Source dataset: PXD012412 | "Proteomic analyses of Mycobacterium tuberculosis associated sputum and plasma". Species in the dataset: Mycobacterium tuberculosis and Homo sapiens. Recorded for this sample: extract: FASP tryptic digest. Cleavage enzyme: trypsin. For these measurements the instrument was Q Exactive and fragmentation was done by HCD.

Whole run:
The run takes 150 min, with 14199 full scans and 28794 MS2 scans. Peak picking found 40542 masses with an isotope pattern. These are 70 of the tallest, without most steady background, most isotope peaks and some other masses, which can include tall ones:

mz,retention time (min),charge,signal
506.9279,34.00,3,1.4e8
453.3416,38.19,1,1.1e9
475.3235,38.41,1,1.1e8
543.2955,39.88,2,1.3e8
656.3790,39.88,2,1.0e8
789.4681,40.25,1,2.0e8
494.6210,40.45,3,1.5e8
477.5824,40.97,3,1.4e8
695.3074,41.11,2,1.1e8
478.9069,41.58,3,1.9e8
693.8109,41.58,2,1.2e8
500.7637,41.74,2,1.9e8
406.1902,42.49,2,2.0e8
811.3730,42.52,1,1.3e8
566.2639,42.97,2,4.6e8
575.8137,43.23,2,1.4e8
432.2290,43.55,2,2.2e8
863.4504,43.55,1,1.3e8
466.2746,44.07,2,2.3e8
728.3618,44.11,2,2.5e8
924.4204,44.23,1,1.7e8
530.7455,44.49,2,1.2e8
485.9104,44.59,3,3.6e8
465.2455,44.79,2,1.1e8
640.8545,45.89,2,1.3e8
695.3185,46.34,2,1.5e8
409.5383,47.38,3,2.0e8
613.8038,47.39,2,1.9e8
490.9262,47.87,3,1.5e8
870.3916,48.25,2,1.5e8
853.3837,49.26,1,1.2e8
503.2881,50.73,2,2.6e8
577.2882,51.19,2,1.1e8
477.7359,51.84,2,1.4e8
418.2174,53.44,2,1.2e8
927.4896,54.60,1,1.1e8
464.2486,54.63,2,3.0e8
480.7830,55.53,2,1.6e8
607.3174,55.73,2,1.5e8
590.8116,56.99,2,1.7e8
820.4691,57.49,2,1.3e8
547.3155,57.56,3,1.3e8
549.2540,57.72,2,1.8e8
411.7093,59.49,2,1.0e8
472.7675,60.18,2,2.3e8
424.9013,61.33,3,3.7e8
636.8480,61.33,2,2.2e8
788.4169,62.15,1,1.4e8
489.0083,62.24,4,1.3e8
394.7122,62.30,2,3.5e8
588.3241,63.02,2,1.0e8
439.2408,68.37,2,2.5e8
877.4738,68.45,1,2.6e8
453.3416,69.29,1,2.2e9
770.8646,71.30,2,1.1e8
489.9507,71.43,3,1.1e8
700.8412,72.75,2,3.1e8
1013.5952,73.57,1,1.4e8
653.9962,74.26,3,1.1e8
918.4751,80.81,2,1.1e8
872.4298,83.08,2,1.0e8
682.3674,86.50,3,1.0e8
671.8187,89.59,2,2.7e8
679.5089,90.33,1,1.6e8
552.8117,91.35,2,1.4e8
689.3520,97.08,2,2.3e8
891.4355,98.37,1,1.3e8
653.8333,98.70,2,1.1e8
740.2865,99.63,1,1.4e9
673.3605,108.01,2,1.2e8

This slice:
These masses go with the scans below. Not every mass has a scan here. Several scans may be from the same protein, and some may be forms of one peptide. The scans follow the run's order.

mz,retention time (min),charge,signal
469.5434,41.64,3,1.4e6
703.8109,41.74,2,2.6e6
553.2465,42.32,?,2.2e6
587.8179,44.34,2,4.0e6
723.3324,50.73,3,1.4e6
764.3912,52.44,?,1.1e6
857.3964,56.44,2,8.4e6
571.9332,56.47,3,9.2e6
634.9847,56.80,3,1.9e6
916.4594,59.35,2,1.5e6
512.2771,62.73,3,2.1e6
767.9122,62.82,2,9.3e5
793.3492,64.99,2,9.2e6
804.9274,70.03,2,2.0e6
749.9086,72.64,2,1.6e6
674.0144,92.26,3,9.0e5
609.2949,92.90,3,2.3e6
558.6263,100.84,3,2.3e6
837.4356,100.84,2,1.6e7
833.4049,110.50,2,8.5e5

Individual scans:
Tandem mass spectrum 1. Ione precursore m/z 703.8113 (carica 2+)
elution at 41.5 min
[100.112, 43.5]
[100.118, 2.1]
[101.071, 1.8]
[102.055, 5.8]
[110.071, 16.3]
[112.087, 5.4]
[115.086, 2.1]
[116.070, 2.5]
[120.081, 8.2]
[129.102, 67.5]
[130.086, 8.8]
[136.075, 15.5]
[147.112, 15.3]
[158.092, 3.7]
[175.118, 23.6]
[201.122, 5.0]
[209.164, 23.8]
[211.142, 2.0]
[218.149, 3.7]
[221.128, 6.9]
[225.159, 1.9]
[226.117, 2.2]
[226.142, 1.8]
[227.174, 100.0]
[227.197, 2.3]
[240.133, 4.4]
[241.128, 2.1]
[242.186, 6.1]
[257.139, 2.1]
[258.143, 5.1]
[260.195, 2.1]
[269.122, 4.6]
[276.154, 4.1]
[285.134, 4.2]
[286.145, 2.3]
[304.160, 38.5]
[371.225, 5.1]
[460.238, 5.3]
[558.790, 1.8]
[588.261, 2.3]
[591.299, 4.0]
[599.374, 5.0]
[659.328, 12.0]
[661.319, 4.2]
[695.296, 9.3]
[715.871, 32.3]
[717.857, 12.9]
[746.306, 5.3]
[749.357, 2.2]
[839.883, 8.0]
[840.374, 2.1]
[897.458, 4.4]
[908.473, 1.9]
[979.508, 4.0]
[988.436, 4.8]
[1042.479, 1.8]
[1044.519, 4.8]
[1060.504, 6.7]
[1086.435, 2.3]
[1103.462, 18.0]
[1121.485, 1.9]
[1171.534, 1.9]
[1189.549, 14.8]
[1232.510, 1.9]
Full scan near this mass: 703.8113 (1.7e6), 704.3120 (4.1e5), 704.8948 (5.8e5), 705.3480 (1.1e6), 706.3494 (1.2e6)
Leading candidate: REMEAELEDER (firm)
Annotation:
[100.112, 43.5] <unknown>
[100.118, 2.1] <unknown>
[101.071, 1.8] <unknown>
[102.055, 5.8] <Imm-E>
[110.071, 16.3] <unknown>
[112.087, 5.4] <Imm-R-NH3>
[115.086, 2.1] <unknown>
[116.070, 2.5] <unknown>
[120.081, 8.2] <unknown>
[129.102, 67.5] <unknown>
[130.086, 8.8] <unknown>
[136.075, 15.5] <unknown>
[147.112, 15.3] <unknown>
[158.092, 3.7] <y1-NH3>
[175.118, 23.6] <y1>
[201.122, 5.0] <unknown>
[209.164, 23.8] <unknown>
[211.142, 2.0] <unknown>
[218.149, 3.7] <unknown>
[221.128, 6.9] <unknown>
[225.159, 1.9] <unknown>
[226.117, 2.2] <unknown>
[226.142, 1.8] <unknown>
[227.174, 100.0] <unknown>
[227.197, 2.3] <unknown>
[240.133, 4.4] <unknown>
[241.128, 2.1] <unknown>
[242.186, 6.1] <unknown>
[257.139, 2.1] <unknown>
[258.143, 5.1] <unknown>
[260.195, 2.1] <unknown>
[269.122, 4.6] <b2-NH3>
[276.154, 4.1] <unknown>
[285.134, 4.2] <unknown>
[286.145, 2.3] <unknown>
[304.160, 38.5] <y2>
[371.225, 5.1] <unknown>
[460.238, 5.3] <unknown>
[558.790, 1.8] <unknown>
[588.261, 2.3] <unknown>
[591.299, 4.0] <unknown>
[599.374, 5.0] <unknown>
[659.328, 12.0] <unknown>
[661.319, 4.2] <y5>
[695.296, 9.3] <prec-NH3++>
[715.871, 32.3] <unknown>
[717.857, 12.9] <unknown>
[746.306, 5.3] <b6>
[749.357, 2.2] <unknown>
[839.883, 8.0] <unknown>
[840.374, 2.1] <unknown>
[897.458, 4.4] <unknown>
[908.473, 1.9] <unknown>
[979.508, 4.0] <unknown>
[988.436, 4.8] <b8>
[1042.479, 1.8] <unknown>
[1044.519, 4.8] <unknown>
[1060.504, 6.7] <unknown>
[1086.435, 2.3] <b9-NH3>
[1103.462, 18.0] <b9>
[1121.485, 1.9] <y9>
[1171.534, 1.9] <unknown>
[1189.549, 14.8] <unknown>
[1232.510, 1.9] <b10>

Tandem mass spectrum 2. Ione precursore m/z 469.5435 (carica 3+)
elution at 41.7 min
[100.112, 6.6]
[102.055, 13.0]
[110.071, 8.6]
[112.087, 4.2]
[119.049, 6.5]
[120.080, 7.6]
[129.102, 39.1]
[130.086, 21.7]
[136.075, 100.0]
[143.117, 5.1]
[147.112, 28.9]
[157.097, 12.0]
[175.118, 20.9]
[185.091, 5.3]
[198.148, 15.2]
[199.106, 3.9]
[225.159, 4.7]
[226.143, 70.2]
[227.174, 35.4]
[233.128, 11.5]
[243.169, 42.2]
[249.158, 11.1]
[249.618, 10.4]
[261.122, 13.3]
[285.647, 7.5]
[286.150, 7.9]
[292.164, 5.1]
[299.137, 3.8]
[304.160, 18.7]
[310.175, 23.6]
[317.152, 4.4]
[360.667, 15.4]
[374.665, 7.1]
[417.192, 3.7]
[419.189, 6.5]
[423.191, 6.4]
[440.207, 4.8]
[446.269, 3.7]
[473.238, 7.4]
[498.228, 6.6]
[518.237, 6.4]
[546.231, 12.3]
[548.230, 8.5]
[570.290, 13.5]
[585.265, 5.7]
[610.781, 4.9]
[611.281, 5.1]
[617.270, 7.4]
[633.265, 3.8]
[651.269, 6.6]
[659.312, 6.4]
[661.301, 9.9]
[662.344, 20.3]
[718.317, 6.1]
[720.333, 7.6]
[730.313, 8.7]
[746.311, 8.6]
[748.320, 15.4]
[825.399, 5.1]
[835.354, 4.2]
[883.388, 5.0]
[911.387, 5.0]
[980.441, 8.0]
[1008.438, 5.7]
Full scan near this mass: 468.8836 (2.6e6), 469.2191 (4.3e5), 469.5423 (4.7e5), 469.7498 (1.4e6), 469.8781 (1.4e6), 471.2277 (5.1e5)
The same neutral mass as scan 1, in a different charge state and at about the same time. Recurring here: scan 1's b6, y1 and y2.
Leading candidate: REMEAELEDER (good)
Annotation:
[100.112, 6.6] <unknown>
[102.055, 13.0] <Imm-E>
[110.071, 8.6] <unknown>
[112.087, 4.2] <Imm-R-NH3>
[119.049, 6.5] <unknown>
[120.080, 7.6] <unknown>
[129.102, 39.1] <unknown>
[130.086, 21.7] <unknown>
[136.075, 100.0] <unknown>
[143.117, 5.1] <unknown>
[147.112, 28.9] <unknown>
[157.097, 12.0] <unknown>
[175.118, 20.9] <y1>
[185.091, 5.3] <unknown>
[198.148, 15.2] <unknown>
[199.106, 3.9] <unknown>
[225.159, 4.7] <unknown>
[226.143, 70.2] <unknown>
[227.174, 35.4] <unknown>
[233.128, 11.5] <unknown>
[243.169, 42.2] <unknown>
[249.158, 11.1] <unknown>
[249.618, 10.4] <unknown>
[261.122, 13.3] <unknown>
[285.647, 7.5] <unknown>
[286.150, 7.9] <b2>
[292.164, 5.1] <unknown>
[299.137, 3.8] <unknown>
[304.160, 18.7] <y2>
[310.175, 23.6] <unknown>
[317.152, 4.4] <unknown>
[360.667, 15.4] <unknown>
[374.665, 7.1] <unknown>
[417.192, 3.7] <b3>
[419.189, 6.5] <y3>
[423.191, 6.4] <unknown>
[440.207, 4.8] <unknown>
[446.269, 3.7] <unknown>
[473.238, 7.4] <unknown>
[498.228, 6.6] <unknown>
[518.237, 6.4] <a4>
[546.231, 12.3] <b4>
[548.230, 8.5] <y4>
[570.290, 13.5] <unknown>
[585.265, 5.7] <unknown>
[610.781, 4.9] <unknown>
[611.281, 5.1] <unknown>
[617.270, 7.4] <b5>
[633.265, 3.8] <unknown>
[651.269, 6.6] <unknown>
[659.312, 6.4] <unknown>
[661.301, 9.9] <unknown>
[662.344, 20.3] <unknown>
[718.317, 6.1] <a6>
[720.333, 7.6] <unknown>
[730.313, 8.7] <unknown>
[746.311, 8.6] <b6>
[748.320, 15.4] <unknown>
[825.399, 5.1] <unknown>
[835.354, 4.2] <unknown>
[883.388, 5.0] <unknown>
[911.387, 5.0] <unknown>
[980.441, 8.0] <unknown>
[1008.438, 5.7] <unknown>

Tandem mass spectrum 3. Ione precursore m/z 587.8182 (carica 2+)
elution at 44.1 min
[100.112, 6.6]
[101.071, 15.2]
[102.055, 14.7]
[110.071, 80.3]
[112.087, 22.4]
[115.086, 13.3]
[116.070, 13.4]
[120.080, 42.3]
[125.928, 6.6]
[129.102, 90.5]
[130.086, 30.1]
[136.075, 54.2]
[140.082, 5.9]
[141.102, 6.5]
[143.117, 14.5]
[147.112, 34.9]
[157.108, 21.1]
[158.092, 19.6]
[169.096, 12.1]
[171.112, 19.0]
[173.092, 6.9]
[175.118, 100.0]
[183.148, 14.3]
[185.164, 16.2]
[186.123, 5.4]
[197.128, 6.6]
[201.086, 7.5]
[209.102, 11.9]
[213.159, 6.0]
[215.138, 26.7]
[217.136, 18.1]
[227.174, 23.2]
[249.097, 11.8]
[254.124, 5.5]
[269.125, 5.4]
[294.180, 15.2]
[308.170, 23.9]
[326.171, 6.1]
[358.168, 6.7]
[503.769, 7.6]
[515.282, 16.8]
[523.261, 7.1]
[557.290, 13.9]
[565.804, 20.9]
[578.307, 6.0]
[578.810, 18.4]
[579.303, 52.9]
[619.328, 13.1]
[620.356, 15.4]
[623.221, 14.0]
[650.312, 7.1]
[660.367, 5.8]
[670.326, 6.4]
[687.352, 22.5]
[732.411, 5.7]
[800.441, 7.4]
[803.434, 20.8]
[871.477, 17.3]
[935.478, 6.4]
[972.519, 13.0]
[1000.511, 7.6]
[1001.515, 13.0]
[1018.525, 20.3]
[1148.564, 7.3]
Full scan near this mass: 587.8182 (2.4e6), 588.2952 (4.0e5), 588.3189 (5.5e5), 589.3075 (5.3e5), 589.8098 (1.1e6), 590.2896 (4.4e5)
Leading candidate: RNTPAFLAER (firm)
Annotation:
[100.112, 6.6] <unknown>
[101.071, 15.2] <unknown>
[102.055, 14.7] <Imm-E>
[110.071, 80.3] <unknown>
[112.087, 22.4] <Imm-R-NH3>
[115.086, 13.3] <unknown>
[116.070, 13.4] <unknown>
[120.080, 42.3] <Imm-F>
[125.928, 6.6] <unknown>
[129.102, 90.5] <unknown>
[130.086, 30.1] <unknown>
[136.075, 54.2] <unknown>
[140.082, 5.9] <unknown>
[141.102, 6.5] <unknown>
[143.117, 14.5] <unknown>
[147.112, 34.9] <unknown>
[157.108, 21.1] <y1-H2O>
[158.092, 19.6] <y1-NH3>
[169.096, 12.1] <unknown>
[171.112, 19.0] <unknown>
[173.092, 6.9] <unknown>
[175.118, 100.0] <y1>
[183.148, 14.3] <unknown>
[185.164, 16.2] <unknown>
[186.123, 5.4] <unknown>
[197.128, 6.6] <unknown>
[201.086, 7.5] <unknown>
[209.102, 11.9] <unknown>
[213.159, 6.0] <unknown>
[215.138, 26.7] <unknown>
[217.136, 18.1] <unknown>
[227.174, 23.2] <unknown>
[249.097, 11.8] <unknown>
[254.124, 5.5] <b2-NH3>
[269.125, 5.4] <unknown>
[294.180, 15.2] <unknown>
[308.170, 23.9] <unknown>
[326.171, 6.1] <unknown>
[358.168, 6.7] <y3-NH3>
[503.769, 7.6] <unknown>
[515.282, 16.8] <unknown>
[523.261, 7.1] <b5-NH3>
[557.290, 13.9] <unknown>
[565.804, 20.9] <unknown>
[578.307, 6.0] <unknown>
[578.810, 18.4] <prec-H2O++>
[579.303, 52.9] <prec-NH3++>
[619.328, 13.1] <unknown>
[620.356, 15.4] <unknown>
[623.221, 14.0] <unknown>
[650.312, 7.1] <unknown>
[660.367, 5.8] <unknown>
[670.326, 6.4] <b6-NH3>
[687.352, 22.5] <b6>
[732.411, 5.7] <unknown>
[800.441, 7.4] <b7>
[803.434, 20.8] <y7>
[871.477, 17.3] <b8>
[935.478, 6.4] <unknown>
[972.519, 13.0] <a9>
[1000.511, 7.6] <b9>
[1001.515, 13.0] <y9-NH3>
[1018.525, 20.3] <y9>
[1148.564, 7.3] <unknown>

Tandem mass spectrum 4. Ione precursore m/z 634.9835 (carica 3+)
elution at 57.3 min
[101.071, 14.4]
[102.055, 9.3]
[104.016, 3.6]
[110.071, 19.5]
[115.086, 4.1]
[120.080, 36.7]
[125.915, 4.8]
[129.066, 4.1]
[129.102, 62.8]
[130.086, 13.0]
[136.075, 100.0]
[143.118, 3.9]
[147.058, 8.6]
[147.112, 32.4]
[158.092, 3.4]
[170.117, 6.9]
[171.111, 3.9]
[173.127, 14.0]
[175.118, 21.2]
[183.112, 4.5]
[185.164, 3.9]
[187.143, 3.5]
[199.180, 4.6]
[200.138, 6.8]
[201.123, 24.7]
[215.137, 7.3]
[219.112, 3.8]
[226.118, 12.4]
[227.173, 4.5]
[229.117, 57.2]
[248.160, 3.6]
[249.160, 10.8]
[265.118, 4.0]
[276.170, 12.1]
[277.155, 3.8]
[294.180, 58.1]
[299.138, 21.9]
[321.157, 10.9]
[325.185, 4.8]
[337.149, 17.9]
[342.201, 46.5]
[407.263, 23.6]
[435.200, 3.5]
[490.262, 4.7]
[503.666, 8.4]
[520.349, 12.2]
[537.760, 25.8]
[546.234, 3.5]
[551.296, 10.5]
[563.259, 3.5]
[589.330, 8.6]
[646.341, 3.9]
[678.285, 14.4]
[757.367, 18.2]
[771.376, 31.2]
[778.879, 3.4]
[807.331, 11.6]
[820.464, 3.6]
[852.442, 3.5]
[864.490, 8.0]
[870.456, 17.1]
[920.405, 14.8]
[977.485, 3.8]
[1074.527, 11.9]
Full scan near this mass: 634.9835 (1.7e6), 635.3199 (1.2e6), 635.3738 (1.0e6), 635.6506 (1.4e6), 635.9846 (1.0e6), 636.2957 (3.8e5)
Leading candidate: KLEEEQIILEDQNC(+71.04)K (good)
Annotation:
[101.071, 14.4] <Imm-Q>
[102.055, 9.3] <Imm-E>
[104.016, 3.6] <unknown>
[110.071, 19.5] <unknown>
[115.086, 4.1] <unknown>
[120.080, 36.7] <unknown>
[125.915, 4.8] <unknown>
[129.066, 4.1] <unknown>
[129.102, 62.8] <y1-H2O>
[130.086, 13.0] <y1-NH3>
[136.075, 100.0] <unknown>
[143.118, 3.9] <unknown>
[147.058, 8.6] <unknown>
[147.112, 32.4] <y1>
[158.092, 3.4] <unknown>
[170.117, 6.9] <unknown>
[171.111, 3.9] <unknown>
[173.127, 14.0] <unknown>
[175.118, 21.2] <unknown>
[183.112, 4.5] <unknown>
[185.164, 3.9] <unknown>
[187.143, 3.5] <unknown>
[199.180, 4.6] <unknown>
[200.138, 6.8] <unknown>
[201.123, 24.7] <unknown>
[215.137, 7.3] <unknown>
[219.112, 3.8] <unknown>
[226.118, 12.4] <unknown>
[227.173, 4.5] <unknown>
[229.117, 57.2] <unknown>
[248.160, 3.6] <unknown>
[249.160, 10.8] <unknown>
[265.118, 4.0] <unknown>
[276.170, 12.1] <unknown>
[277.155, 3.8] <unknown>
[294.180, 58.1] <unknown>
[299.138, 21.9] <unknown>
[321.157, 10.9] <y2>
[325.185, 4.8] <unknown>
[337.149, 17.9] <unknown>
[342.201, 46.5] <unknown>
[407.263, 23.6] <unknown>
[435.200, 3.5] <y3>
[490.262, 4.7] <unknown>
[503.666, 8.4] <unknown>
[520.349, 12.2] <unknown>
[537.760, 25.8] <unknown>
[546.234, 3.5] <y4-NH3>
[551.296, 10.5] <unknown>
[563.259, 3.5] <y4>
[589.330, 8.6] <unknown>
[646.341, 3.9] <unknown>
[678.285, 14.4] <y5>
[757.367, 18.2] <b6>
[771.376, 31.2] <unknown>
[778.879, 3.4] <unknown>
[807.331, 11.6] <y6>
[820.464, 3.6] <unknown>
[852.442, 3.5] <b7-H2O>
[864.490, 8.0] <unknown>
[870.456, 17.1] <b7>
[920.405, 14.8] <y7>
[977.485, 3.8] <unknown>
[1074.527, 11.9] <unknown>

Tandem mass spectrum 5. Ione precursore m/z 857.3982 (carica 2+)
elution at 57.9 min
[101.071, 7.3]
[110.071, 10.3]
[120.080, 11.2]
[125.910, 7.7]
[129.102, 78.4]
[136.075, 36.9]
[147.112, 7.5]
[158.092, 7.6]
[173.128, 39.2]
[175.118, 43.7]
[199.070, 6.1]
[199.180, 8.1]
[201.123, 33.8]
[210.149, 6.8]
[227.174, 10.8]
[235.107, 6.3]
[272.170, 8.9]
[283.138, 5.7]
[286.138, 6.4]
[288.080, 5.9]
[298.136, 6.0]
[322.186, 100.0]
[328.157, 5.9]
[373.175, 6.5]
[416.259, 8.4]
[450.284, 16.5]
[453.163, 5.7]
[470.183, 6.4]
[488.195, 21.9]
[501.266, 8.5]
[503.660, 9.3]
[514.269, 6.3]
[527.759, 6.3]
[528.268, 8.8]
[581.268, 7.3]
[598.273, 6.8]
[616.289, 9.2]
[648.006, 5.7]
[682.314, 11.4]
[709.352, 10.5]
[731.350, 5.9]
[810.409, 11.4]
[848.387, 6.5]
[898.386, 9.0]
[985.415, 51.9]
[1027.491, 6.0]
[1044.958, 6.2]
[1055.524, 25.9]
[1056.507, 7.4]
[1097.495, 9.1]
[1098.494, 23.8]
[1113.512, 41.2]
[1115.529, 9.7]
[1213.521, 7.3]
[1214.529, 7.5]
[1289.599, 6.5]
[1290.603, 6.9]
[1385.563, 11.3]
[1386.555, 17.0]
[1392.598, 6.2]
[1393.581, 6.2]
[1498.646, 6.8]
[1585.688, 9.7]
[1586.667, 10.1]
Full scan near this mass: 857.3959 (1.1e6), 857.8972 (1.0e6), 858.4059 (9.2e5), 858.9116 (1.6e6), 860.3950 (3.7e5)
Leading candidate: KSLGDDISSETSGDFR (firm)
Annotation:
[101.071, 7.3] <unknown>
[110.071, 10.3] <unknown>
[120.080, 11.2] <Imm-F>
[125.910, 7.7] <unknown>
[129.102, 78.4] <unknown>
[136.075, 36.9] <unknown>
[147.112, 7.5] <unknown>
[158.092, 7.6] <y1-NH3>
[173.128, 39.2] <unknown>
[175.118, 43.7] <y1>
[199.070, 6.1] <unknown>
[199.180, 8.1] <unknown>
[201.123, 33.8] <unknown>
[210.149, 6.8] <unknown>
[227.174, 10.8] <unknown>
[235.107, 6.3] <unknown>
[272.170, 8.9] <unknown>
[283.138, 5.7] <unknown>
[286.138, 6.4] <int. LGD>
[288.080, 5.9] <int. GDD>
[298.136, 6.0] <unknown>
[322.186, 100.0] <y2>
[328.157, 5.9] <unknown>
[373.175, 6.5] <unknown>
[416.259, 8.4] <unknown>
[450.284, 16.5] <unknown>
[453.163, 5.7] <unknown>
[470.183, 6.4] <unknown>
[488.195, 21.9] <unknown>
[501.266, 8.5] <b5>
[503.660, 9.3] <unknown>
[514.269, 6.3] <unknown>
[527.759, 6.3] <unknown>
[528.268, 8.8] <unknown>
[581.268, 7.3] <y5>
[598.273, 6.8] <b6-H2O>
[616.289, 9.2] <b6>
[648.006, 5.7] <unknown>
[682.314, 11.4] <y6>
[709.352, 10.5] <unknown>
[731.350, 5.9] <unknown>
[810.409, 11.4] <unknown>
[848.387, 6.5] <prec-H2O++>
[898.386, 9.0] <y8>
[985.415, 51.9] <y9>
[1027.491, 6.0] <unknown>
[1044.958, 6.2] <unknown>
[1055.524, 25.9] <unknown>
[1056.507, 7.4] <unknown>
[1097.495, 9.1] <unknown>
[1098.494, 23.8] <y10>
[1113.512, 41.2] <unknown>
[1115.529, 9.7] <b11-H2O>
[1213.521, 7.3] <y11>
[1214.529, 7.5] <y11 iso1>
[1289.599, 6.5] <unknown>
[1290.603, 6.9] <unknown>
[1385.563, 11.3] <y13>
[1386.555, 17.0] <y13 iso1>
[1392.598, 6.2] <b14>
[1393.581, 6.2] <unknown>
[1498.646, 6.8] <y14>
[1585.688, 9.7] <y15>
[1586.667, 10.1] <unknown>

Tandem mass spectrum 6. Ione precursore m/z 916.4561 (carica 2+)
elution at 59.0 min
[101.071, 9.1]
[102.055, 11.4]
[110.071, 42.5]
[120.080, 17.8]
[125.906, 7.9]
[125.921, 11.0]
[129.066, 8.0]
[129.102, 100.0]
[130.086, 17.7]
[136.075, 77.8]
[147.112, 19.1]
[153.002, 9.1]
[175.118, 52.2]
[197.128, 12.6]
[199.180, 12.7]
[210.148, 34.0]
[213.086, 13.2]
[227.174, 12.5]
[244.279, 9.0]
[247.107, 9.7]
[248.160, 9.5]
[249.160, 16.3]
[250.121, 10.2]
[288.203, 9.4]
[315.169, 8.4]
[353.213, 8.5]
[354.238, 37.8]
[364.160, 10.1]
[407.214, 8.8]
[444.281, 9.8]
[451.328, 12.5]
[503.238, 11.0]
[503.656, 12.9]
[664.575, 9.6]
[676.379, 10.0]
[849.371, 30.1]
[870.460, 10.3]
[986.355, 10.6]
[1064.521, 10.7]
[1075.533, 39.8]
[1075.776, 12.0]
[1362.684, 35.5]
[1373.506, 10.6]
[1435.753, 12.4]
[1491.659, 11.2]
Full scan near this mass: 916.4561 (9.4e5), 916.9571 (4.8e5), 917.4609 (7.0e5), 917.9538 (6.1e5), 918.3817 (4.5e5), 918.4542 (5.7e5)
Against scan 4, this peptide measures about 71.03 Da lighter. The peaks in common include that scan's b7 and y1. Shifted by that mass: scan 4's y2 to 250.121, y3 to 364.160, y7 to 849.371.
Leading candidate: KLEEEQIILEDQNCK (good)
Annotation:
[101.071, 9.1] <Imm-Q>
[102.055, 11.4] <Imm-E>
[110.071, 42.5] <unknown>
[120.080, 17.8] <unknown>
[125.906, 7.9] <unknown>
[125.921, 11.0] <unknown>
[129.066, 8.0] <unknown>
[129.102, 100.0] <y1-H2O>
[130.086, 17.7] <y1-NH3>
[136.075, 77.8] <unknown>
[147.112, 19.1] <y1>
[153.002, 9.1] <unknown>
[175.118, 52.2] <unknown>
[197.128, 12.6] <unknown>
[199.180, 12.7] <unknown>
[210.148, 34.0] <unknown>
[213.086, 13.2] <unknown>
[227.174, 12.5] <unknown>
[244.279, 9.0] <unknown>
[247.107, 9.7] <unknown>
[248.160, 9.5] <unknown>
[249.160, 16.3] <unknown>
[250.121, 10.2] <y2>
[288.203, 9.4] <unknown>
[315.169, 8.4] <unknown>
[353.213, 8.5] <b3-H2O>
[354.238, 37.8] <unknown>
[364.160, 10.1] <y3>
[407.214, 8.8] <unknown>
[444.281, 9.8] <unknown>
[451.328, 12.5] <unknown>
[503.238, 11.0] <unknown>
[503.656, 12.9] <unknown>
[664.575, 9.6] <unknown>
[676.379, 10.0] <unknown>
[849.371, 30.1] <y7>
[870.460, 10.3] <b7>
[986.355, 10.6] <unknown>
[1064.521, 10.7] <unknown>
[1075.533, 39.8] <y9>
[1075.776, 12.0] <unknown>
[1362.684, 35.5] <unknown>
[1373.506, 10.6] <unknown>
[1435.753, 12.4] <unknown>
[1491.659, 11.2] <unknown>

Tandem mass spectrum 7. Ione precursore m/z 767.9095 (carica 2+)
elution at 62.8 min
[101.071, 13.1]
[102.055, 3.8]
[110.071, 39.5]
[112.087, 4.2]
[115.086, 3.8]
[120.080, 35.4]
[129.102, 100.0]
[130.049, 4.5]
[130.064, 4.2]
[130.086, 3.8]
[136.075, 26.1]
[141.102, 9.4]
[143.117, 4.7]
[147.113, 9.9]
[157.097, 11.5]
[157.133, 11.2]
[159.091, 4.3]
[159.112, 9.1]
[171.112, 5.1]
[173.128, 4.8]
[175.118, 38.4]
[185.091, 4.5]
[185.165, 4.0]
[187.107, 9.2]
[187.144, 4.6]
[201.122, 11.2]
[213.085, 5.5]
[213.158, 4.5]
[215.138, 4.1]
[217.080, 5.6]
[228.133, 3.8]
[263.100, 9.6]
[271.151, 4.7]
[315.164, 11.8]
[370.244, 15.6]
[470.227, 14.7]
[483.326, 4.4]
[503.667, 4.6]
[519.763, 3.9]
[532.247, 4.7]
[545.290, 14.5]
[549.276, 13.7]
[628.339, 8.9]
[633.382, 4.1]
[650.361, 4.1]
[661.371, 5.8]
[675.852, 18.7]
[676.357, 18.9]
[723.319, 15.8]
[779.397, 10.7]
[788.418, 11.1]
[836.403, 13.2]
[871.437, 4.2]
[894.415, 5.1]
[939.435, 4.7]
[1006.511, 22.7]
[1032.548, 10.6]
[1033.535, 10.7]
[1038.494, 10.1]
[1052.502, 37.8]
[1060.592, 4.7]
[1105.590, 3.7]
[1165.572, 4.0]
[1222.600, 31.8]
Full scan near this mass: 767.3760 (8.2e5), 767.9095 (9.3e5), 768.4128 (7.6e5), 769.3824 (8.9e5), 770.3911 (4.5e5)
Leading candidate: ALKGIGTDEFTLNR (firm)
Annotation:
[101.071, 13.1] <unknown>
[102.055, 3.8] <Imm-E>
[110.071, 39.5] <unknown>
[112.087, 4.2] <Imm-R-NH3>
[115.086, 3.8] <unknown>
[120.080, 35.4] <Imm-F>
[129.102, 100.0] <unknown>
[130.049, 4.5] <unknown>
[130.064, 4.2] <unknown>
[130.086, 3.8] <unknown>
[136.075, 26.1] <unknown>
[141.102, 9.4] <unknown>
[143.117, 4.7] <unknown>
[147.113, 9.9] <unknown>
[157.097, 11.5] <unknown>
[157.133, 11.2] <a2>
[159.091, 4.3] <unknown>
[159.112, 9.1] <unknown>
[171.112, 5.1] <unknown>
[173.128, 4.8] <unknown>
[175.118, 38.4] <y1>
[185.091, 4.5] <unknown>
[185.165, 4.0] <unknown>
[187.107, 9.2] <unknown>
[187.144, 4.6] <unknown>
[201.122, 11.2] <unknown>
[213.085, 5.5] <unknown>
[213.158, 4.5] <unknown>
[215.138, 4.1] <unknown>
[217.080, 5.6] <unknown>
[228.133, 3.8] <int. GIG>
[263.100, 9.6] <unknown>
[271.151, 4.7] <y2-H2O>
[315.164, 11.8] <unknown>
[370.244, 15.6] <b4>
[470.227, 14.7] <unknown>
[483.326, 4.4] <b5>
[503.667, 4.6] <unknown>
[519.763, 3.9] <unknown>
[532.247, 4.7] <unknown>
[545.290, 14.5] <unknown>
[549.276, 13.7] <unknown>
[628.339, 8.9] <unknown>
[633.382, 4.1] <unknown>
[650.361, 4.1] <y5>
[661.371, 5.8] <unknown>
[675.852, 18.7] <y12++>
[676.357, 18.9] <y12++ iso1>
[723.319, 15.8] <unknown>
[779.397, 10.7] <y6>
[788.418, 11.1] <unknown>
[836.403, 13.2] <unknown>
[871.437, 4.2] <unknown>
[894.415, 5.1] <y7>
[939.435, 4.7] <unknown>
[1006.511, 22.7] <unknown>
[1032.548, 10.6] <b10>
[1033.535, 10.7] <unknown>
[1038.494, 10.1] <unknown>
[1052.502, 37.8] <y9>
[1060.592, 4.7] <unknown>
[1105.590, 3.7] <unknown>
[1165.572, 4.0] <y10>
[1222.600, 31.8] <y11>

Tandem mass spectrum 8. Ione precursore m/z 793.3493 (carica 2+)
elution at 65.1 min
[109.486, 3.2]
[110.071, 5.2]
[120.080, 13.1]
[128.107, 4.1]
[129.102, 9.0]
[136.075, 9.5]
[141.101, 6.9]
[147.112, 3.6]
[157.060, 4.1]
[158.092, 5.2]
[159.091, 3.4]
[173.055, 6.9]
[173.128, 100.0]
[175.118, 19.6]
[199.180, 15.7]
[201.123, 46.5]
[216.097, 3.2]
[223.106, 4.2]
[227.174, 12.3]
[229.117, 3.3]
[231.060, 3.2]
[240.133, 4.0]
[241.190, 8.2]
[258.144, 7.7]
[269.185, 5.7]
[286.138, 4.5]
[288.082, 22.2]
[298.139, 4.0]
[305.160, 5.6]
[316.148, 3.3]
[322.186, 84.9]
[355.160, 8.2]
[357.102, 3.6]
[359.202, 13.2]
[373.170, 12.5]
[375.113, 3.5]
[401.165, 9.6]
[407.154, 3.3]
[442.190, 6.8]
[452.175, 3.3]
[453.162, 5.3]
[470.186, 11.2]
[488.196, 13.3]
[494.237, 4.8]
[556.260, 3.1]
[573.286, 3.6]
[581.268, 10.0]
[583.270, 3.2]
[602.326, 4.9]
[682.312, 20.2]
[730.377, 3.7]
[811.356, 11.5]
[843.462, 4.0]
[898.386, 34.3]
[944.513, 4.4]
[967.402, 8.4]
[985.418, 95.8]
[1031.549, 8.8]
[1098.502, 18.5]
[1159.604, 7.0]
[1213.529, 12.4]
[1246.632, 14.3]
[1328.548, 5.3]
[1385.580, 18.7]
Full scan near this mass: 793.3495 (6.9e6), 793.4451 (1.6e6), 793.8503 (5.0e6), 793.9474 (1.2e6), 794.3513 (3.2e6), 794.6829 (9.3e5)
Compared with scan 5, the neutral mass is about 128.10 Da lighter. Shared peaks include that scan's y2, y5, y6, y8, y9, y10, y11 and y13. Moved by the same mass: that scan's b5 to 373.170 (b4 here), b6 to 488.196 (b5 here).
Leading candidate: SLGDDISSETSGDFR (firm)
Annotation:
[109.486, 3.2] <unknown>
[110.071, 5.2] <unknown>
[120.080, 13.1] <Imm-F>
[128.107, 4.1] <unknown>
[129.102, 9.0] <unknown>
[136.075, 9.5] <unknown>
[141.101, 6.9] <unknown>
[147.112, 3.6] <unknown>
[157.060, 4.1] <unknown>
[158.092, 5.2] <y1-NH3>
[159.091, 3.4] <unknown>
[173.055, 6.9] <int. GD>
[173.128, 100.0] <a2>
[175.118, 19.6] <y1>
[199.180, 15.7] <unknown>
[201.123, 46.5] <b2>
[216.097, 3.2] <unknown>
[223.106, 4.2] <unknown>
[227.174, 12.3] <unknown>
[229.117, 3.3] <int. DI>
[231.060, 3.2] <int. DD>
[240.133, 4.0] <b3-H2O>
[241.190, 8.2] <unknown>
[258.144, 7.7] <b3>
[269.185, 5.7] <unknown>
[286.138, 4.5] <int. LGD>
[288.082, 22.2] <int. GDD>
[298.139, 4.0] <int. DIS-H2O>
[305.160, 5.6] <y2-NH3>
[316.148, 3.3] <int. DIS>
[322.186, 84.9] <y2>
[355.160, 8.2] <b4-H2O>
[357.102, 3.6] <unknown>
[359.202, 13.2] <unknown>
[373.170, 12.5] <b4>
[375.113, 3.5] <unknown>
[401.165, 9.6] <int. LGDD>
[407.154, 3.3] <int. SGDF>
[442.190, 6.8] <unknown>
[452.175, 3.3] <unknown>
[453.162, 5.3] <unknown>
[470.186, 11.2] <b5-H2O>
[488.196, 13.3] <b5>
[494.237, 4.8] <y4>
[556.260, 3.1] <unknown>
[573.286, 3.6] <unknown>
[581.268, 10.0] <y5>
[583.270, 3.2] <b6-H2O>
[602.326, 4.9] <unknown>
[682.312, 20.2] <y6>
[730.377, 3.7] <unknown>
[811.356, 11.5] <y7>
[843.462, 4.0] <unknown>
[898.386, 34.3] <y8>
[944.513, 4.4] <unknown>
[967.402, 8.4] <y9-H2O>
[985.418, 95.8] <y9>
[1031.549, 8.8] <unknown>
[1098.502, 18.5] <y10>
[1159.604, 7.0] <unknown>
[1213.529, 12.4] <y11>
[1246.632, 14.3] <unknown>
[1328.548, 5.3] <y12>
[1385.580, 18.7] <y13>

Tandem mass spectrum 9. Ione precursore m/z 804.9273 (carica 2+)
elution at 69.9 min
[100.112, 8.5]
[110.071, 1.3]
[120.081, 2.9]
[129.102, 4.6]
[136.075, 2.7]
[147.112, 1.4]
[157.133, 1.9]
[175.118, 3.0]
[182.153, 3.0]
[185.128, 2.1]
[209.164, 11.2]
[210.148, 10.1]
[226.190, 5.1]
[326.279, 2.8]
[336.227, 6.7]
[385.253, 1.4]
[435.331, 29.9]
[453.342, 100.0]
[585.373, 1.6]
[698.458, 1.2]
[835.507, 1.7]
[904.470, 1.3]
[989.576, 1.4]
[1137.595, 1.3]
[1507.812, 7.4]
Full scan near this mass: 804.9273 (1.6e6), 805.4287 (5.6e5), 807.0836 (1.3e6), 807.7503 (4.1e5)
Leading candidate: ALASECAQHLSLPLR (good)
Annotation:
[100.112, 8.5] <unknown>
[110.071, 1.3] <Imm-H>
[120.081, 2.9] <unknown>
[129.102, 4.6] <unknown>
[136.075, 2.7] <unknown>
[147.112, 1.4] <unknown>
[157.133, 1.9] <a2>
[175.118, 3.0] <y1>
[182.153, 3.0] <unknown>
[185.128, 2.1] <b2>
[209.164, 11.2] <unknown>
[210.148, 10.1] <unknown>
[226.190, 5.1] <unknown>
[326.279, 2.8] <unknown>
[336.227, 6.7] <unknown>
[385.253, 1.4] <y3>
[435.331, 29.9] <unknown>
[453.342, 100.0] <unknown>
[585.373, 1.6] <y5>
[698.458, 1.2] <y6>
[835.507, 1.7] <y7>
[904.470, 1.3] <unknown>
[989.576, 1.4] <unknown>
[1137.595, 1.3] <unknown>
[1507.812, 7.4] <unknown>

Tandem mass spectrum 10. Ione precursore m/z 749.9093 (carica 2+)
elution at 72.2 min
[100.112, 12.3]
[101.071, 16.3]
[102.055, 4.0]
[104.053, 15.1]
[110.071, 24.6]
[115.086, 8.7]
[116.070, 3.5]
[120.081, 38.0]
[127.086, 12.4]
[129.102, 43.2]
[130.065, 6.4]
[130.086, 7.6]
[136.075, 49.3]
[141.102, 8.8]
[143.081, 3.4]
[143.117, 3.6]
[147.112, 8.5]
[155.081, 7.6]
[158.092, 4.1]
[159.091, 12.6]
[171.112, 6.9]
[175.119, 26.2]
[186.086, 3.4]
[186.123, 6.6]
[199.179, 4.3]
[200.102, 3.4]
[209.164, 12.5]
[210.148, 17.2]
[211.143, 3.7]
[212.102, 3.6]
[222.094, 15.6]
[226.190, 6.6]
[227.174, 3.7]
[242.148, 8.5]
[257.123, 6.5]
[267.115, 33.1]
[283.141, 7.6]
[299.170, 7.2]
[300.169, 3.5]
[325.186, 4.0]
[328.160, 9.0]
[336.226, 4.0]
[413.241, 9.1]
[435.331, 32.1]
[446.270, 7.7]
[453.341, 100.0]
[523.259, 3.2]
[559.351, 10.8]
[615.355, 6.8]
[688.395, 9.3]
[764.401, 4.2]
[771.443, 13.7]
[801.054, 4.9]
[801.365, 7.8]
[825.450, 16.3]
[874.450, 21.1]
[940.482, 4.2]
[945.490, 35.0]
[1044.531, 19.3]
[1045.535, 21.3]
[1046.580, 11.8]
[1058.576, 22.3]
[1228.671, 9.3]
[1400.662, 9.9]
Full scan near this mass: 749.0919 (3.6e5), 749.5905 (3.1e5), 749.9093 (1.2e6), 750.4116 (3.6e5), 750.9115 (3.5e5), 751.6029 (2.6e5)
Leading candidate: AAQGLLACGVAQGALR (firm)
Annotation:
[100.112, 12.3] <unknown>
[101.071, 16.3] <Imm-Q>
[102.055, 4.0] <unknown>
[104.053, 15.1] <unknown>
[110.071, 24.6] <unknown>
[115.086, 8.7] <a2>
[116.070, 3.5] <unknown>
[120.081, 38.0] <unknown>
[127.086, 12.4] <unknown>
[129.102, 43.2] <unknown>
[130.065, 6.4] <unknown>
[130.086, 7.6] <unknown>
[136.075, 49.3] <unknown>
[141.102, 8.8] <unknown>
[143.081, 3.4] <b2>
[143.117, 3.6] <unknown>
[147.112, 8.5] <unknown>
[155.081, 7.6] <unknown>
[158.092, 4.1] <y1-NH3>
[159.091, 12.6] <unknown>
[171.112, 6.9] <unknown>
[175.119, 26.2] <y1>
[186.086, 3.4] <unknown>
[186.123, 6.6] <unknown>
[199.179, 4.3] <unknown>
[200.102, 3.4] <unknown>
[209.164, 12.5] <unknown>
[210.148, 17.2] <unknown>
[211.143, 3.7] <unknown>
[212.102, 3.6] <unknown>
[222.094, 15.6] <unknown>
[226.190, 6.6] <unknown>
[227.174, 3.7] <unknown>
[242.148, 8.5] <unknown>
[257.123, 6.5] <unknown>
[267.115, 33.1] <unknown>
[283.141, 7.6] <unknown>
[299.170, 7.2] <unknown>
[300.169, 3.5] <unknown>
[325.186, 4.0] <unknown>
[328.160, 9.0] <b4>
[336.226, 4.0] <unknown>
[413.241, 9.1] <unknown>
[435.331, 32.1] <unknown>
[446.270, 7.7] <unknown>
[453.341, 100.0] <unknown>
[523.259, 3.2] <unknown>
[559.351, 10.8] <unknown>
[615.355, 6.8] <y6>
[688.395, 9.3] <unknown>
[764.401, 4.2] <unknown>
[771.443, 13.7] <y8>
[801.054, 4.9] <unknown>
[801.365, 7.8] <unknown>
[825.450, 16.3] <unknown>
[874.450, 21.1] <y9>
[940.482, 4.2] <unknown>
[945.490, 35.0] <y10>
[1044.531, 19.3] <unknown>
[1045.535, 21.3] <unknown>
[1046.580, 11.8] <unknown>
[1058.576, 22.3] <y11>
[1228.671, 9.3] <y13>
[1400.662, 9.9] <unknown>

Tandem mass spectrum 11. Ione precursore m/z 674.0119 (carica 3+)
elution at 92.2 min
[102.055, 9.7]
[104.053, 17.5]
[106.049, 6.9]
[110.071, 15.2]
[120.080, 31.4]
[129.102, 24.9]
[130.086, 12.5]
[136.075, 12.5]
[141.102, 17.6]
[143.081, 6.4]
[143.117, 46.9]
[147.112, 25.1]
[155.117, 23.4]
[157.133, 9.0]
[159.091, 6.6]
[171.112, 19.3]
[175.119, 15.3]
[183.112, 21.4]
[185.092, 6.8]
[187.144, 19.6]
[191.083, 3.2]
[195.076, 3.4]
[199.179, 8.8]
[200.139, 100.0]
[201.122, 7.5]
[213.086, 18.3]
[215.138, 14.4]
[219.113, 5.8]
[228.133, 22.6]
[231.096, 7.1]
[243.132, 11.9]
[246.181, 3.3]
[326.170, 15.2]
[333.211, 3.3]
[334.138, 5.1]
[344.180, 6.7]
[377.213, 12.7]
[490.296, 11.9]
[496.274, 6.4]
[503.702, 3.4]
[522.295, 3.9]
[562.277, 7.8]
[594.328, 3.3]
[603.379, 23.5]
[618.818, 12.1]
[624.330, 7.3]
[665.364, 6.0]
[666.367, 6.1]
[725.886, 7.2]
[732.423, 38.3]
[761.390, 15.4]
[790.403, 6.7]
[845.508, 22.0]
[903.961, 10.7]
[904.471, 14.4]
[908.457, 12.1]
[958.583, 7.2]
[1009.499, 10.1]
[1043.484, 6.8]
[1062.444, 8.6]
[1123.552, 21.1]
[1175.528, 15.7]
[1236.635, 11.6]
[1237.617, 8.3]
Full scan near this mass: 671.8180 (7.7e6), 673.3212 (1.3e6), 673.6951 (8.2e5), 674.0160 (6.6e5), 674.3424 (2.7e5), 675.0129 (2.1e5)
Leading candidate: SMKGAGTNEDALIEILTTR (good)
Annotation:
[102.055, 9.7] <Imm-E>
[104.053, 17.5] <Imm-M>
[106.049, 6.9] <unknown>
[110.071, 15.2] <unknown>
[120.080, 31.4] <unknown>
[129.102, 24.9] <unknown>
[130.086, 12.5] <unknown>
[136.075, 12.5] <unknown>
[141.102, 17.6] <unknown>
[143.081, 6.4] <unknown>
[143.117, 46.9] <unknown>
[147.112, 25.1] <unknown>
[155.117, 23.4] <unknown>
[157.133, 9.0] <unknown>
[159.091, 6.6] <unknown>
[171.112, 19.3] <unknown>
[175.119, 15.3] <y1>
[183.112, 21.4] <unknown>
[185.092, 6.8] <unknown>
[187.144, 19.6] <unknown>
[191.083, 3.2] <a2>
[195.076, 3.4] <unknown>
[199.179, 8.8] <unknown>
[200.139, 100.0] <unknown>
[201.122, 7.5] <unknown>
[213.086, 18.3] <unknown>
[215.138, 14.4] <unknown>
[219.113, 5.8] <unknown>
[228.133, 22.6] <unknown>
[231.096, 7.1] <unknown>
[243.132, 11.9] <unknown>
[246.181, 3.3] <unknown>
[326.170, 15.2] <unknown>
[333.211, 3.3] <unknown>
[334.138, 5.1] <unknown>
[344.180, 6.7] <unknown>
[377.213, 12.7] <y3>
[490.296, 11.9] <y4>
[496.274, 6.4] <unknown>
[503.702, 3.4] <unknown>
[522.295, 3.9] <unknown>
[562.277, 7.8] <unknown>
[594.328, 3.3] <unknown>
[603.379, 23.5] <y5>
[618.818, 12.1] <unknown>
[624.330, 7.3] <unknown>
[665.364, 6.0] <unknown>
[666.367, 6.1] <unknown>
[725.886, 7.2] <unknown>
[732.423, 38.3] <y6>
[761.390, 15.4] <unknown>
[790.403, 6.7] <unknown>
[845.508, 22.0] <y7>
[903.961, 10.7] <unknown>
[904.471, 14.4] <unknown>
[908.457, 12.1] <unknown>
[958.583, 7.2] <y8>
[1009.499, 10.1] <unknown>
[1043.484, 6.8] <unknown>
[1062.444, 8.6] <b11>
[1123.552, 21.1] <unknown>
[1175.528, 15.7] <b12>
[1236.635, 11.6] <unknown>
[1237.617, 8.3] <unknown>

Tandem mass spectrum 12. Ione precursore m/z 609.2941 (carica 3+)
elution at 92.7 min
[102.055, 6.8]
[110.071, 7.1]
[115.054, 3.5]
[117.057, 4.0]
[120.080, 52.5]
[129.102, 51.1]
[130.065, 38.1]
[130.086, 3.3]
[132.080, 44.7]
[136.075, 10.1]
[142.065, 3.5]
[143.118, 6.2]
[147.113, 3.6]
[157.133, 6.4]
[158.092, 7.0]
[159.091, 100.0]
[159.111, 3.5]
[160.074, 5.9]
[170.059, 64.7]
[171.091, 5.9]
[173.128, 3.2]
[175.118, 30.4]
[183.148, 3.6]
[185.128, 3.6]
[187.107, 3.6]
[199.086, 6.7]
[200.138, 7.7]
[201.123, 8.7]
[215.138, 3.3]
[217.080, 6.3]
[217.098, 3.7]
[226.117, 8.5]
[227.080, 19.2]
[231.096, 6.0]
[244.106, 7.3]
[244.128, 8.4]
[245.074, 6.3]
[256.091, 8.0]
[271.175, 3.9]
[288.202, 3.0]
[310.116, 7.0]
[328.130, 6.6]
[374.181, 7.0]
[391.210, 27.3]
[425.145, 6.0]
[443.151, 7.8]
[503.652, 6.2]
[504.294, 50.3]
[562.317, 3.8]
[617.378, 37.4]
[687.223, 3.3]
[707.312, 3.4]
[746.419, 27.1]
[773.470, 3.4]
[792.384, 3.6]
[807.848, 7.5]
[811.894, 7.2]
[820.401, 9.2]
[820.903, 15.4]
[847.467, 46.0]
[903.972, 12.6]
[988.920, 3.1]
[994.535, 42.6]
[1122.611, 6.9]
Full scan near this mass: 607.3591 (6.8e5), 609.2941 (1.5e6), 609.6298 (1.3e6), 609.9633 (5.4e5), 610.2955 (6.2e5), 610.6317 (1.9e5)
Leading candidate: WGTDEDKFTEILCLR (firm)
Annotation:
[102.055, 6.8] <Imm-E>
[110.071, 7.1] <unknown>
[115.054, 3.5] <unknown>
[117.057, 4.0] <unknown>
[120.080, 52.5] <Imm-F>
[129.102, 51.1] <unknown>
[130.065, 38.1] <unknown>
[130.086, 3.3] <unknown>
[132.080, 44.7] <unknown>
[136.075, 10.1] <unknown>
[142.065, 3.5] <unknown>
[143.118, 6.2] <unknown>
[147.113, 3.6] <unknown>
[157.133, 6.4] <unknown>
[158.092, 7.0] <y1-NH3>
[159.091, 100.0] <Imm-W>
[159.111, 3.5] <unknown>
[160.074, 5.9] <unknown>
[170.059, 64.7] <unknown>
[171.091, 5.9] <unknown>
[173.128, 3.2] <unknown>
[175.118, 30.4] <y1>
[183.148, 3.6] <unknown>
[185.128, 3.6] <unknown>
[187.107, 3.6] <unknown>
[199.086, 6.7] <unknown>
[200.138, 7.7] <unknown>
[201.123, 8.7] <unknown>
[215.138, 3.3] <unknown>
[217.080, 6.3] <int. TD>
[217.098, 3.7] <int. LC>
[226.117, 8.5] <unknown>
[227.080, 19.2] <unknown>
[231.096, 6.0] <int. TE>
[244.106, 7.3] <b2>
[244.128, 8.4] <int. DK>
[245.074, 6.3] <int. DE>
[256.091, 8.0] <unknown>
[271.175, 3.9] <y2-NH3>
[288.202, 3.0] <y2>
[310.116, 7.0] <unknown>
[328.130, 6.6] <unknown>
[374.181, 7.0] <y3-NH3>
[391.210, 27.3] <y3>
[425.145, 6.0] <unknown>
[443.151, 7.8] <unknown>
[503.652, 6.2] <unknown>
[504.294, 50.3] <y4>
[562.317, 3.8] <unknown>
[617.378, 37.4] <y5>
[687.223, 3.3] <unknown>
[707.312, 3.4] <unknown>
[746.419, 27.1] <y6>
[773.470, 3.4] <unknown>
[792.384, 3.6] <unknown>
[807.848, 7.5] <unknown>
[811.894, 7.2] <y14-NH3++>
[820.401, 9.2] <y14++>
[820.903, 15.4] <y14++ iso1>
[847.467, 46.0] <y7>
[903.972, 12.6] <unknown>
[988.920, 3.1] <unknown>
[994.535, 42.6] <y8>
[1122.611, 6.9] <unknown>

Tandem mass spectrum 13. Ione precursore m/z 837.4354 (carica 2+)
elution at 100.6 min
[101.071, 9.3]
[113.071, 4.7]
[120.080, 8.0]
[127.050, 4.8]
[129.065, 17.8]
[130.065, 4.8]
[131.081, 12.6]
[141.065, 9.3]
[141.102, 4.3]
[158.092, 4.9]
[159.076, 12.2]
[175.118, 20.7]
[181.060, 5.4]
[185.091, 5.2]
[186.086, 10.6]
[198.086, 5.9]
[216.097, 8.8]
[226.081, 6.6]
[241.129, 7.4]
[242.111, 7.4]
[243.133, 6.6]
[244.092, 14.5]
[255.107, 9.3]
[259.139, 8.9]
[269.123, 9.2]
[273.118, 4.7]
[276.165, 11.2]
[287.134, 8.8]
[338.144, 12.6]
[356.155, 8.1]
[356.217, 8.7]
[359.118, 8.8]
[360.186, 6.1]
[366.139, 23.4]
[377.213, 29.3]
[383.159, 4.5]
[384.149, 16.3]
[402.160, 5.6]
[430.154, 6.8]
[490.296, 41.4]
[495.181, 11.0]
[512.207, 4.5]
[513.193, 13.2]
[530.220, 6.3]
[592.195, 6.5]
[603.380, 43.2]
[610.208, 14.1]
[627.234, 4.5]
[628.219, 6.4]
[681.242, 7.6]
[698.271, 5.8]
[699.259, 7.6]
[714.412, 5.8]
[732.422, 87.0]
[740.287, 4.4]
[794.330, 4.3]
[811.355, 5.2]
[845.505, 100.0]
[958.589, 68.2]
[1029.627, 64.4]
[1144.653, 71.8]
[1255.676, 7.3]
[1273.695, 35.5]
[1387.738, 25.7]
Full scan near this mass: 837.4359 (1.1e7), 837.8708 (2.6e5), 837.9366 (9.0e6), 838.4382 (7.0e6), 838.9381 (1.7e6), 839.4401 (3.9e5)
Against scan 11, the neutral mass is about 346.16 Da lighter. Recurring here: scan 11's y1, y3, y4, y5, y6, y7 and y8.
Leading candidate: GAGTNEDALIEILTTR (firm)
Annotation:
[101.071, 9.3] <a2>
[113.071, 4.7] <unknown>
[120.080, 8.0] <unknown>
[127.050, 4.8] <unknown>
[129.065, 17.8] <b2>
[130.065, 4.8] <unknown>
[131.081, 12.6] <int. GT-CO>
[141.065, 9.3] <int. GT-H2O>
[141.102, 4.3] <unknown>
[158.092, 4.9] <a3>
[159.076, 12.2] <int. GT>
[175.118, 20.7] <y1>
[181.060, 5.4] <unknown>
[185.091, 5.2] <unknown>
[186.086, 10.6] <b3>
[198.086, 5.9] <int. TN-H2O>
[216.097, 8.8] <int. TN>
[226.081, 6.6] <int. NE-H2O>
[241.129, 7.4] <unknown>
[242.111, 7.4] <unknown>
[243.133, 6.6] <int. IE>
[244.092, 14.5] <int. NE>
[255.107, 9.3] <int. GTN-H2O>
[259.139, 8.9] <y2-NH3>
[269.123, 9.2] <b4-H2O>
[273.118, 4.7] <int. GTN>
[276.165, 11.2] <y2>
[287.134, 8.8] <b4>
[338.144, 12.6] <unknown>
[356.155, 8.1] <unknown>
[356.217, 8.7] <int. LIE>
[359.118, 8.8] <int. NED>
[360.186, 6.1] <y3-NH3>
[366.139, 23.4] <unknown>
[377.213, 29.3] <y3>
[383.159, 4.5] <unknown>
[384.149, 16.3] <b5-NH3>
[402.160, 5.6] <int. GTNE>
[430.154, 6.8] <int. NEDA>
[490.296, 41.4] <y4>
[495.181, 11.0] <unknown>
[512.207, 4.5] <b6-H2O>
[513.193, 13.2] <b6-NH3>
[530.220, 6.3] <b6>
[592.195, 6.5] <unknown>
[603.380, 43.2] <y5>
[610.208, 14.1] <unknown>
[627.234, 4.5] <b7-H2O>
[628.219, 6.4] <b7-NH3>
[681.242, 7.6] <unknown>
[698.271, 5.8] <b8-H2O>
[699.259, 7.6] <b8-NH3>
[714.412, 5.8] <y6-H2O>
[732.422, 87.0] <y6>
[740.287, 4.4] <unknown>
[794.330, 4.3] <unknown>
[811.355, 5.2] <b9-H2O>
[845.505, 100.0] <y7>
[958.589, 68.2] <y8>
[1029.627, 64.4] <y9>
[1144.653, 71.8] <y10>
[1255.676, 7.3] <y11-H2O>
[1273.695, 35.5] <y11>
[1387.738, 25.7] <y12>

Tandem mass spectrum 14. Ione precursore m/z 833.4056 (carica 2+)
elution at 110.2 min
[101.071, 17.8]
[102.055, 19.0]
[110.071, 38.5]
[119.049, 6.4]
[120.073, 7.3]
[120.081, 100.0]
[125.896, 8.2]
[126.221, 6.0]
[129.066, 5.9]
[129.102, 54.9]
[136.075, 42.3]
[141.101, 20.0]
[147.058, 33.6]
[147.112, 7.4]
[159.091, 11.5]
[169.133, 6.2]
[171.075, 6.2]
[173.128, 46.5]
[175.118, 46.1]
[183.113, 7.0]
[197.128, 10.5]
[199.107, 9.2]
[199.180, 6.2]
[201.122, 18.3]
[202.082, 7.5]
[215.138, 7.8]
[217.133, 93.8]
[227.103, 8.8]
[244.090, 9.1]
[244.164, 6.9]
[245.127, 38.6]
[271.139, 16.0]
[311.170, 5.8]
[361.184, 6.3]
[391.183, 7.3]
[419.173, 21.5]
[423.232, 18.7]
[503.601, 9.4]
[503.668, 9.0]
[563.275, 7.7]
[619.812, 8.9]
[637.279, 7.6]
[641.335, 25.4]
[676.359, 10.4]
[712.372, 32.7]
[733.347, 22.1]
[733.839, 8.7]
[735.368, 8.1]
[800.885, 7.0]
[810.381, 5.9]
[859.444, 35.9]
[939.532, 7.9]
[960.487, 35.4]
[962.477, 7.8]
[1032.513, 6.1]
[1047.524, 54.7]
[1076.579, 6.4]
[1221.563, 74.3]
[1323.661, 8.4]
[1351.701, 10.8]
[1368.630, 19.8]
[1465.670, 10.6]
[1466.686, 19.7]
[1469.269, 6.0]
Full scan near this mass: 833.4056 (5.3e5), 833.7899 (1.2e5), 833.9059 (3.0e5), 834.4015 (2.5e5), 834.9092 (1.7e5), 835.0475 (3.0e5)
Leading candidate: TVPFC(+71.04)STFAAFFTR (good)
Annotation:
[101.071, 17.8] <unknown>
[102.055, 19.0] <unknown>
[110.071, 38.5] <unknown>
[119.049, 6.4] <unknown>
[120.073, 7.3] <unknown>
[120.081, 100.0] <Imm-F>
[125.896, 8.2] <unknown>
[126.221, 6.0] <unknown>
[129.066, 5.9] <unknown>
[129.102, 54.9] <unknown>
[136.075, 42.3] <unknown>
[141.101, 20.0] <unknown>
[147.058, 33.6] <unknown>
[147.112, 7.4] <unknown>
[159.091, 11.5] <unknown>
[169.133, 6.2] <int. VP-CO>
[171.075, 6.2] <unknown>
[173.128, 46.5] <a2>
[175.118, 46.1] <y1>
[183.113, 7.0] <b2-H2O>
[197.128, 10.5] <int. VP>
[199.107, 9.2] <unknown>
[199.180, 6.2] <unknown>
[201.122, 18.3] <b2>
[202.082, 7.5] <unknown>
[215.138, 7.8] <unknown>
[217.133, 93.8] <int. PF-CO>
[227.103, 8.8] <unknown>
[244.090, 9.1] <unknown>
[244.164, 6.9] <unknown>
[245.127, 38.6] <int. PF>
[271.139, 16.0] <unknown>
[311.170, 5.8] <unknown>
[361.184, 6.3] <unknown>
[391.183, 7.3] <unknown>
[419.173, 21.5] <int. PFC(+71.04)>
[423.232, 18.7] <y3>
[503.601, 9.4] <unknown>
[503.668, 9.0] <unknown>
[563.275, 7.7] <unknown>
[619.812, 8.9] <unknown>
[637.279, 7.6] <unknown>
[641.335, 25.4] <y5>
[676.359, 10.4] <unknown>
[712.372, 32.7] <y6>
[733.347, 22.1] <y12++>
[733.839, 8.7] <unknown>
[735.368, 8.1] <unknown>
[800.885, 7.0] <unknown>
[810.381, 5.9] <unknown>
[859.444, 35.9] <y7>
[939.532, 7.9] <unknown>
[960.487, 35.4] <y8>
[962.477, 7.8] <unknown>
[1032.513, 6.1] <unknown>
[1047.524, 54.7] <y9>
[1076.579, 6.4] <unknown>
[1221.563, 74.3] <y10>
[1323.661, 8.4] <unknown>
[1351.701, 10.8] <unknown>
[1368.630, 19.8] <y11>
[1465.670, 10.6] <y12>
[1466.686, 19.7] <unknown>
[1469.269, 6.0] <unknown>

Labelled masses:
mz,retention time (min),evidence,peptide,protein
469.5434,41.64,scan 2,REMEAELEDER,MYH9
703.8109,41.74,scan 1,REMEAELEDER,MYH9
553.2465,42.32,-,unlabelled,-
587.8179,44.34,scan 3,RNTPAFLAER,ANXA3
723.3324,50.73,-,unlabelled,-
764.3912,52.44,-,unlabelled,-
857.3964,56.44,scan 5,KSLGDDISSETSGDFR,ANXA3
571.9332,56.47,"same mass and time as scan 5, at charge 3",KSLGDDISSETSGDFR,ANXA3
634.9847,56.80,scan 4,KLEEEQIILEDQNC(+71.04)K,MYH9
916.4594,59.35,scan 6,KLEEEQIILEDQNCK,MYH9
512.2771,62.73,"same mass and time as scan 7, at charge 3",ALKGIGTDEFTLNR,ANXA3
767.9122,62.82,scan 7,ALKGIGTDEFTLNR,ANXA3
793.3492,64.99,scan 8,SLGDDISSETSGDFR,ANXA3
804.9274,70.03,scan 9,ALASECAQHLSLPLR,PGLYRP1
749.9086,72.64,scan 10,AAQGLLACGVAQGALR,PGLYRP1
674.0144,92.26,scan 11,SMKGAGTNEDALIEILTTR,ANXA3
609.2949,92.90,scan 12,WGTDEDKFTEILCLR,ANXA3
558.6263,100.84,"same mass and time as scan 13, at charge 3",GAGTNEDALIEILTTR,ANXA3
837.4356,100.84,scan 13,GAGTNEDALIEILTTR,ANXA3
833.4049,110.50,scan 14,TVPFC(+71.04)STFAAFFTR,TKT

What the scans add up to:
- Scans 1, 2, 4 and 6: 2 peptides of Myosin-9 (MYH9, P35579). These scans cover residues 975-989 and 1592-1602 of its 1960 residues.
- Scans 3, 5, 7, 8, 11, 12 and 13: 7 peptides of Annexin A3 (ANXA3, P12429). These scans cover residues 102-120, 138-153, 190-204, 248-257 and 261-274 of its 323 residues.
- Scans 9 and 10: 2 peptides of Peptidoglycan recognition protein 1 (PGLYRP1, O75594). These scans cover residues 41-55 and 147-162 of its 196 residues.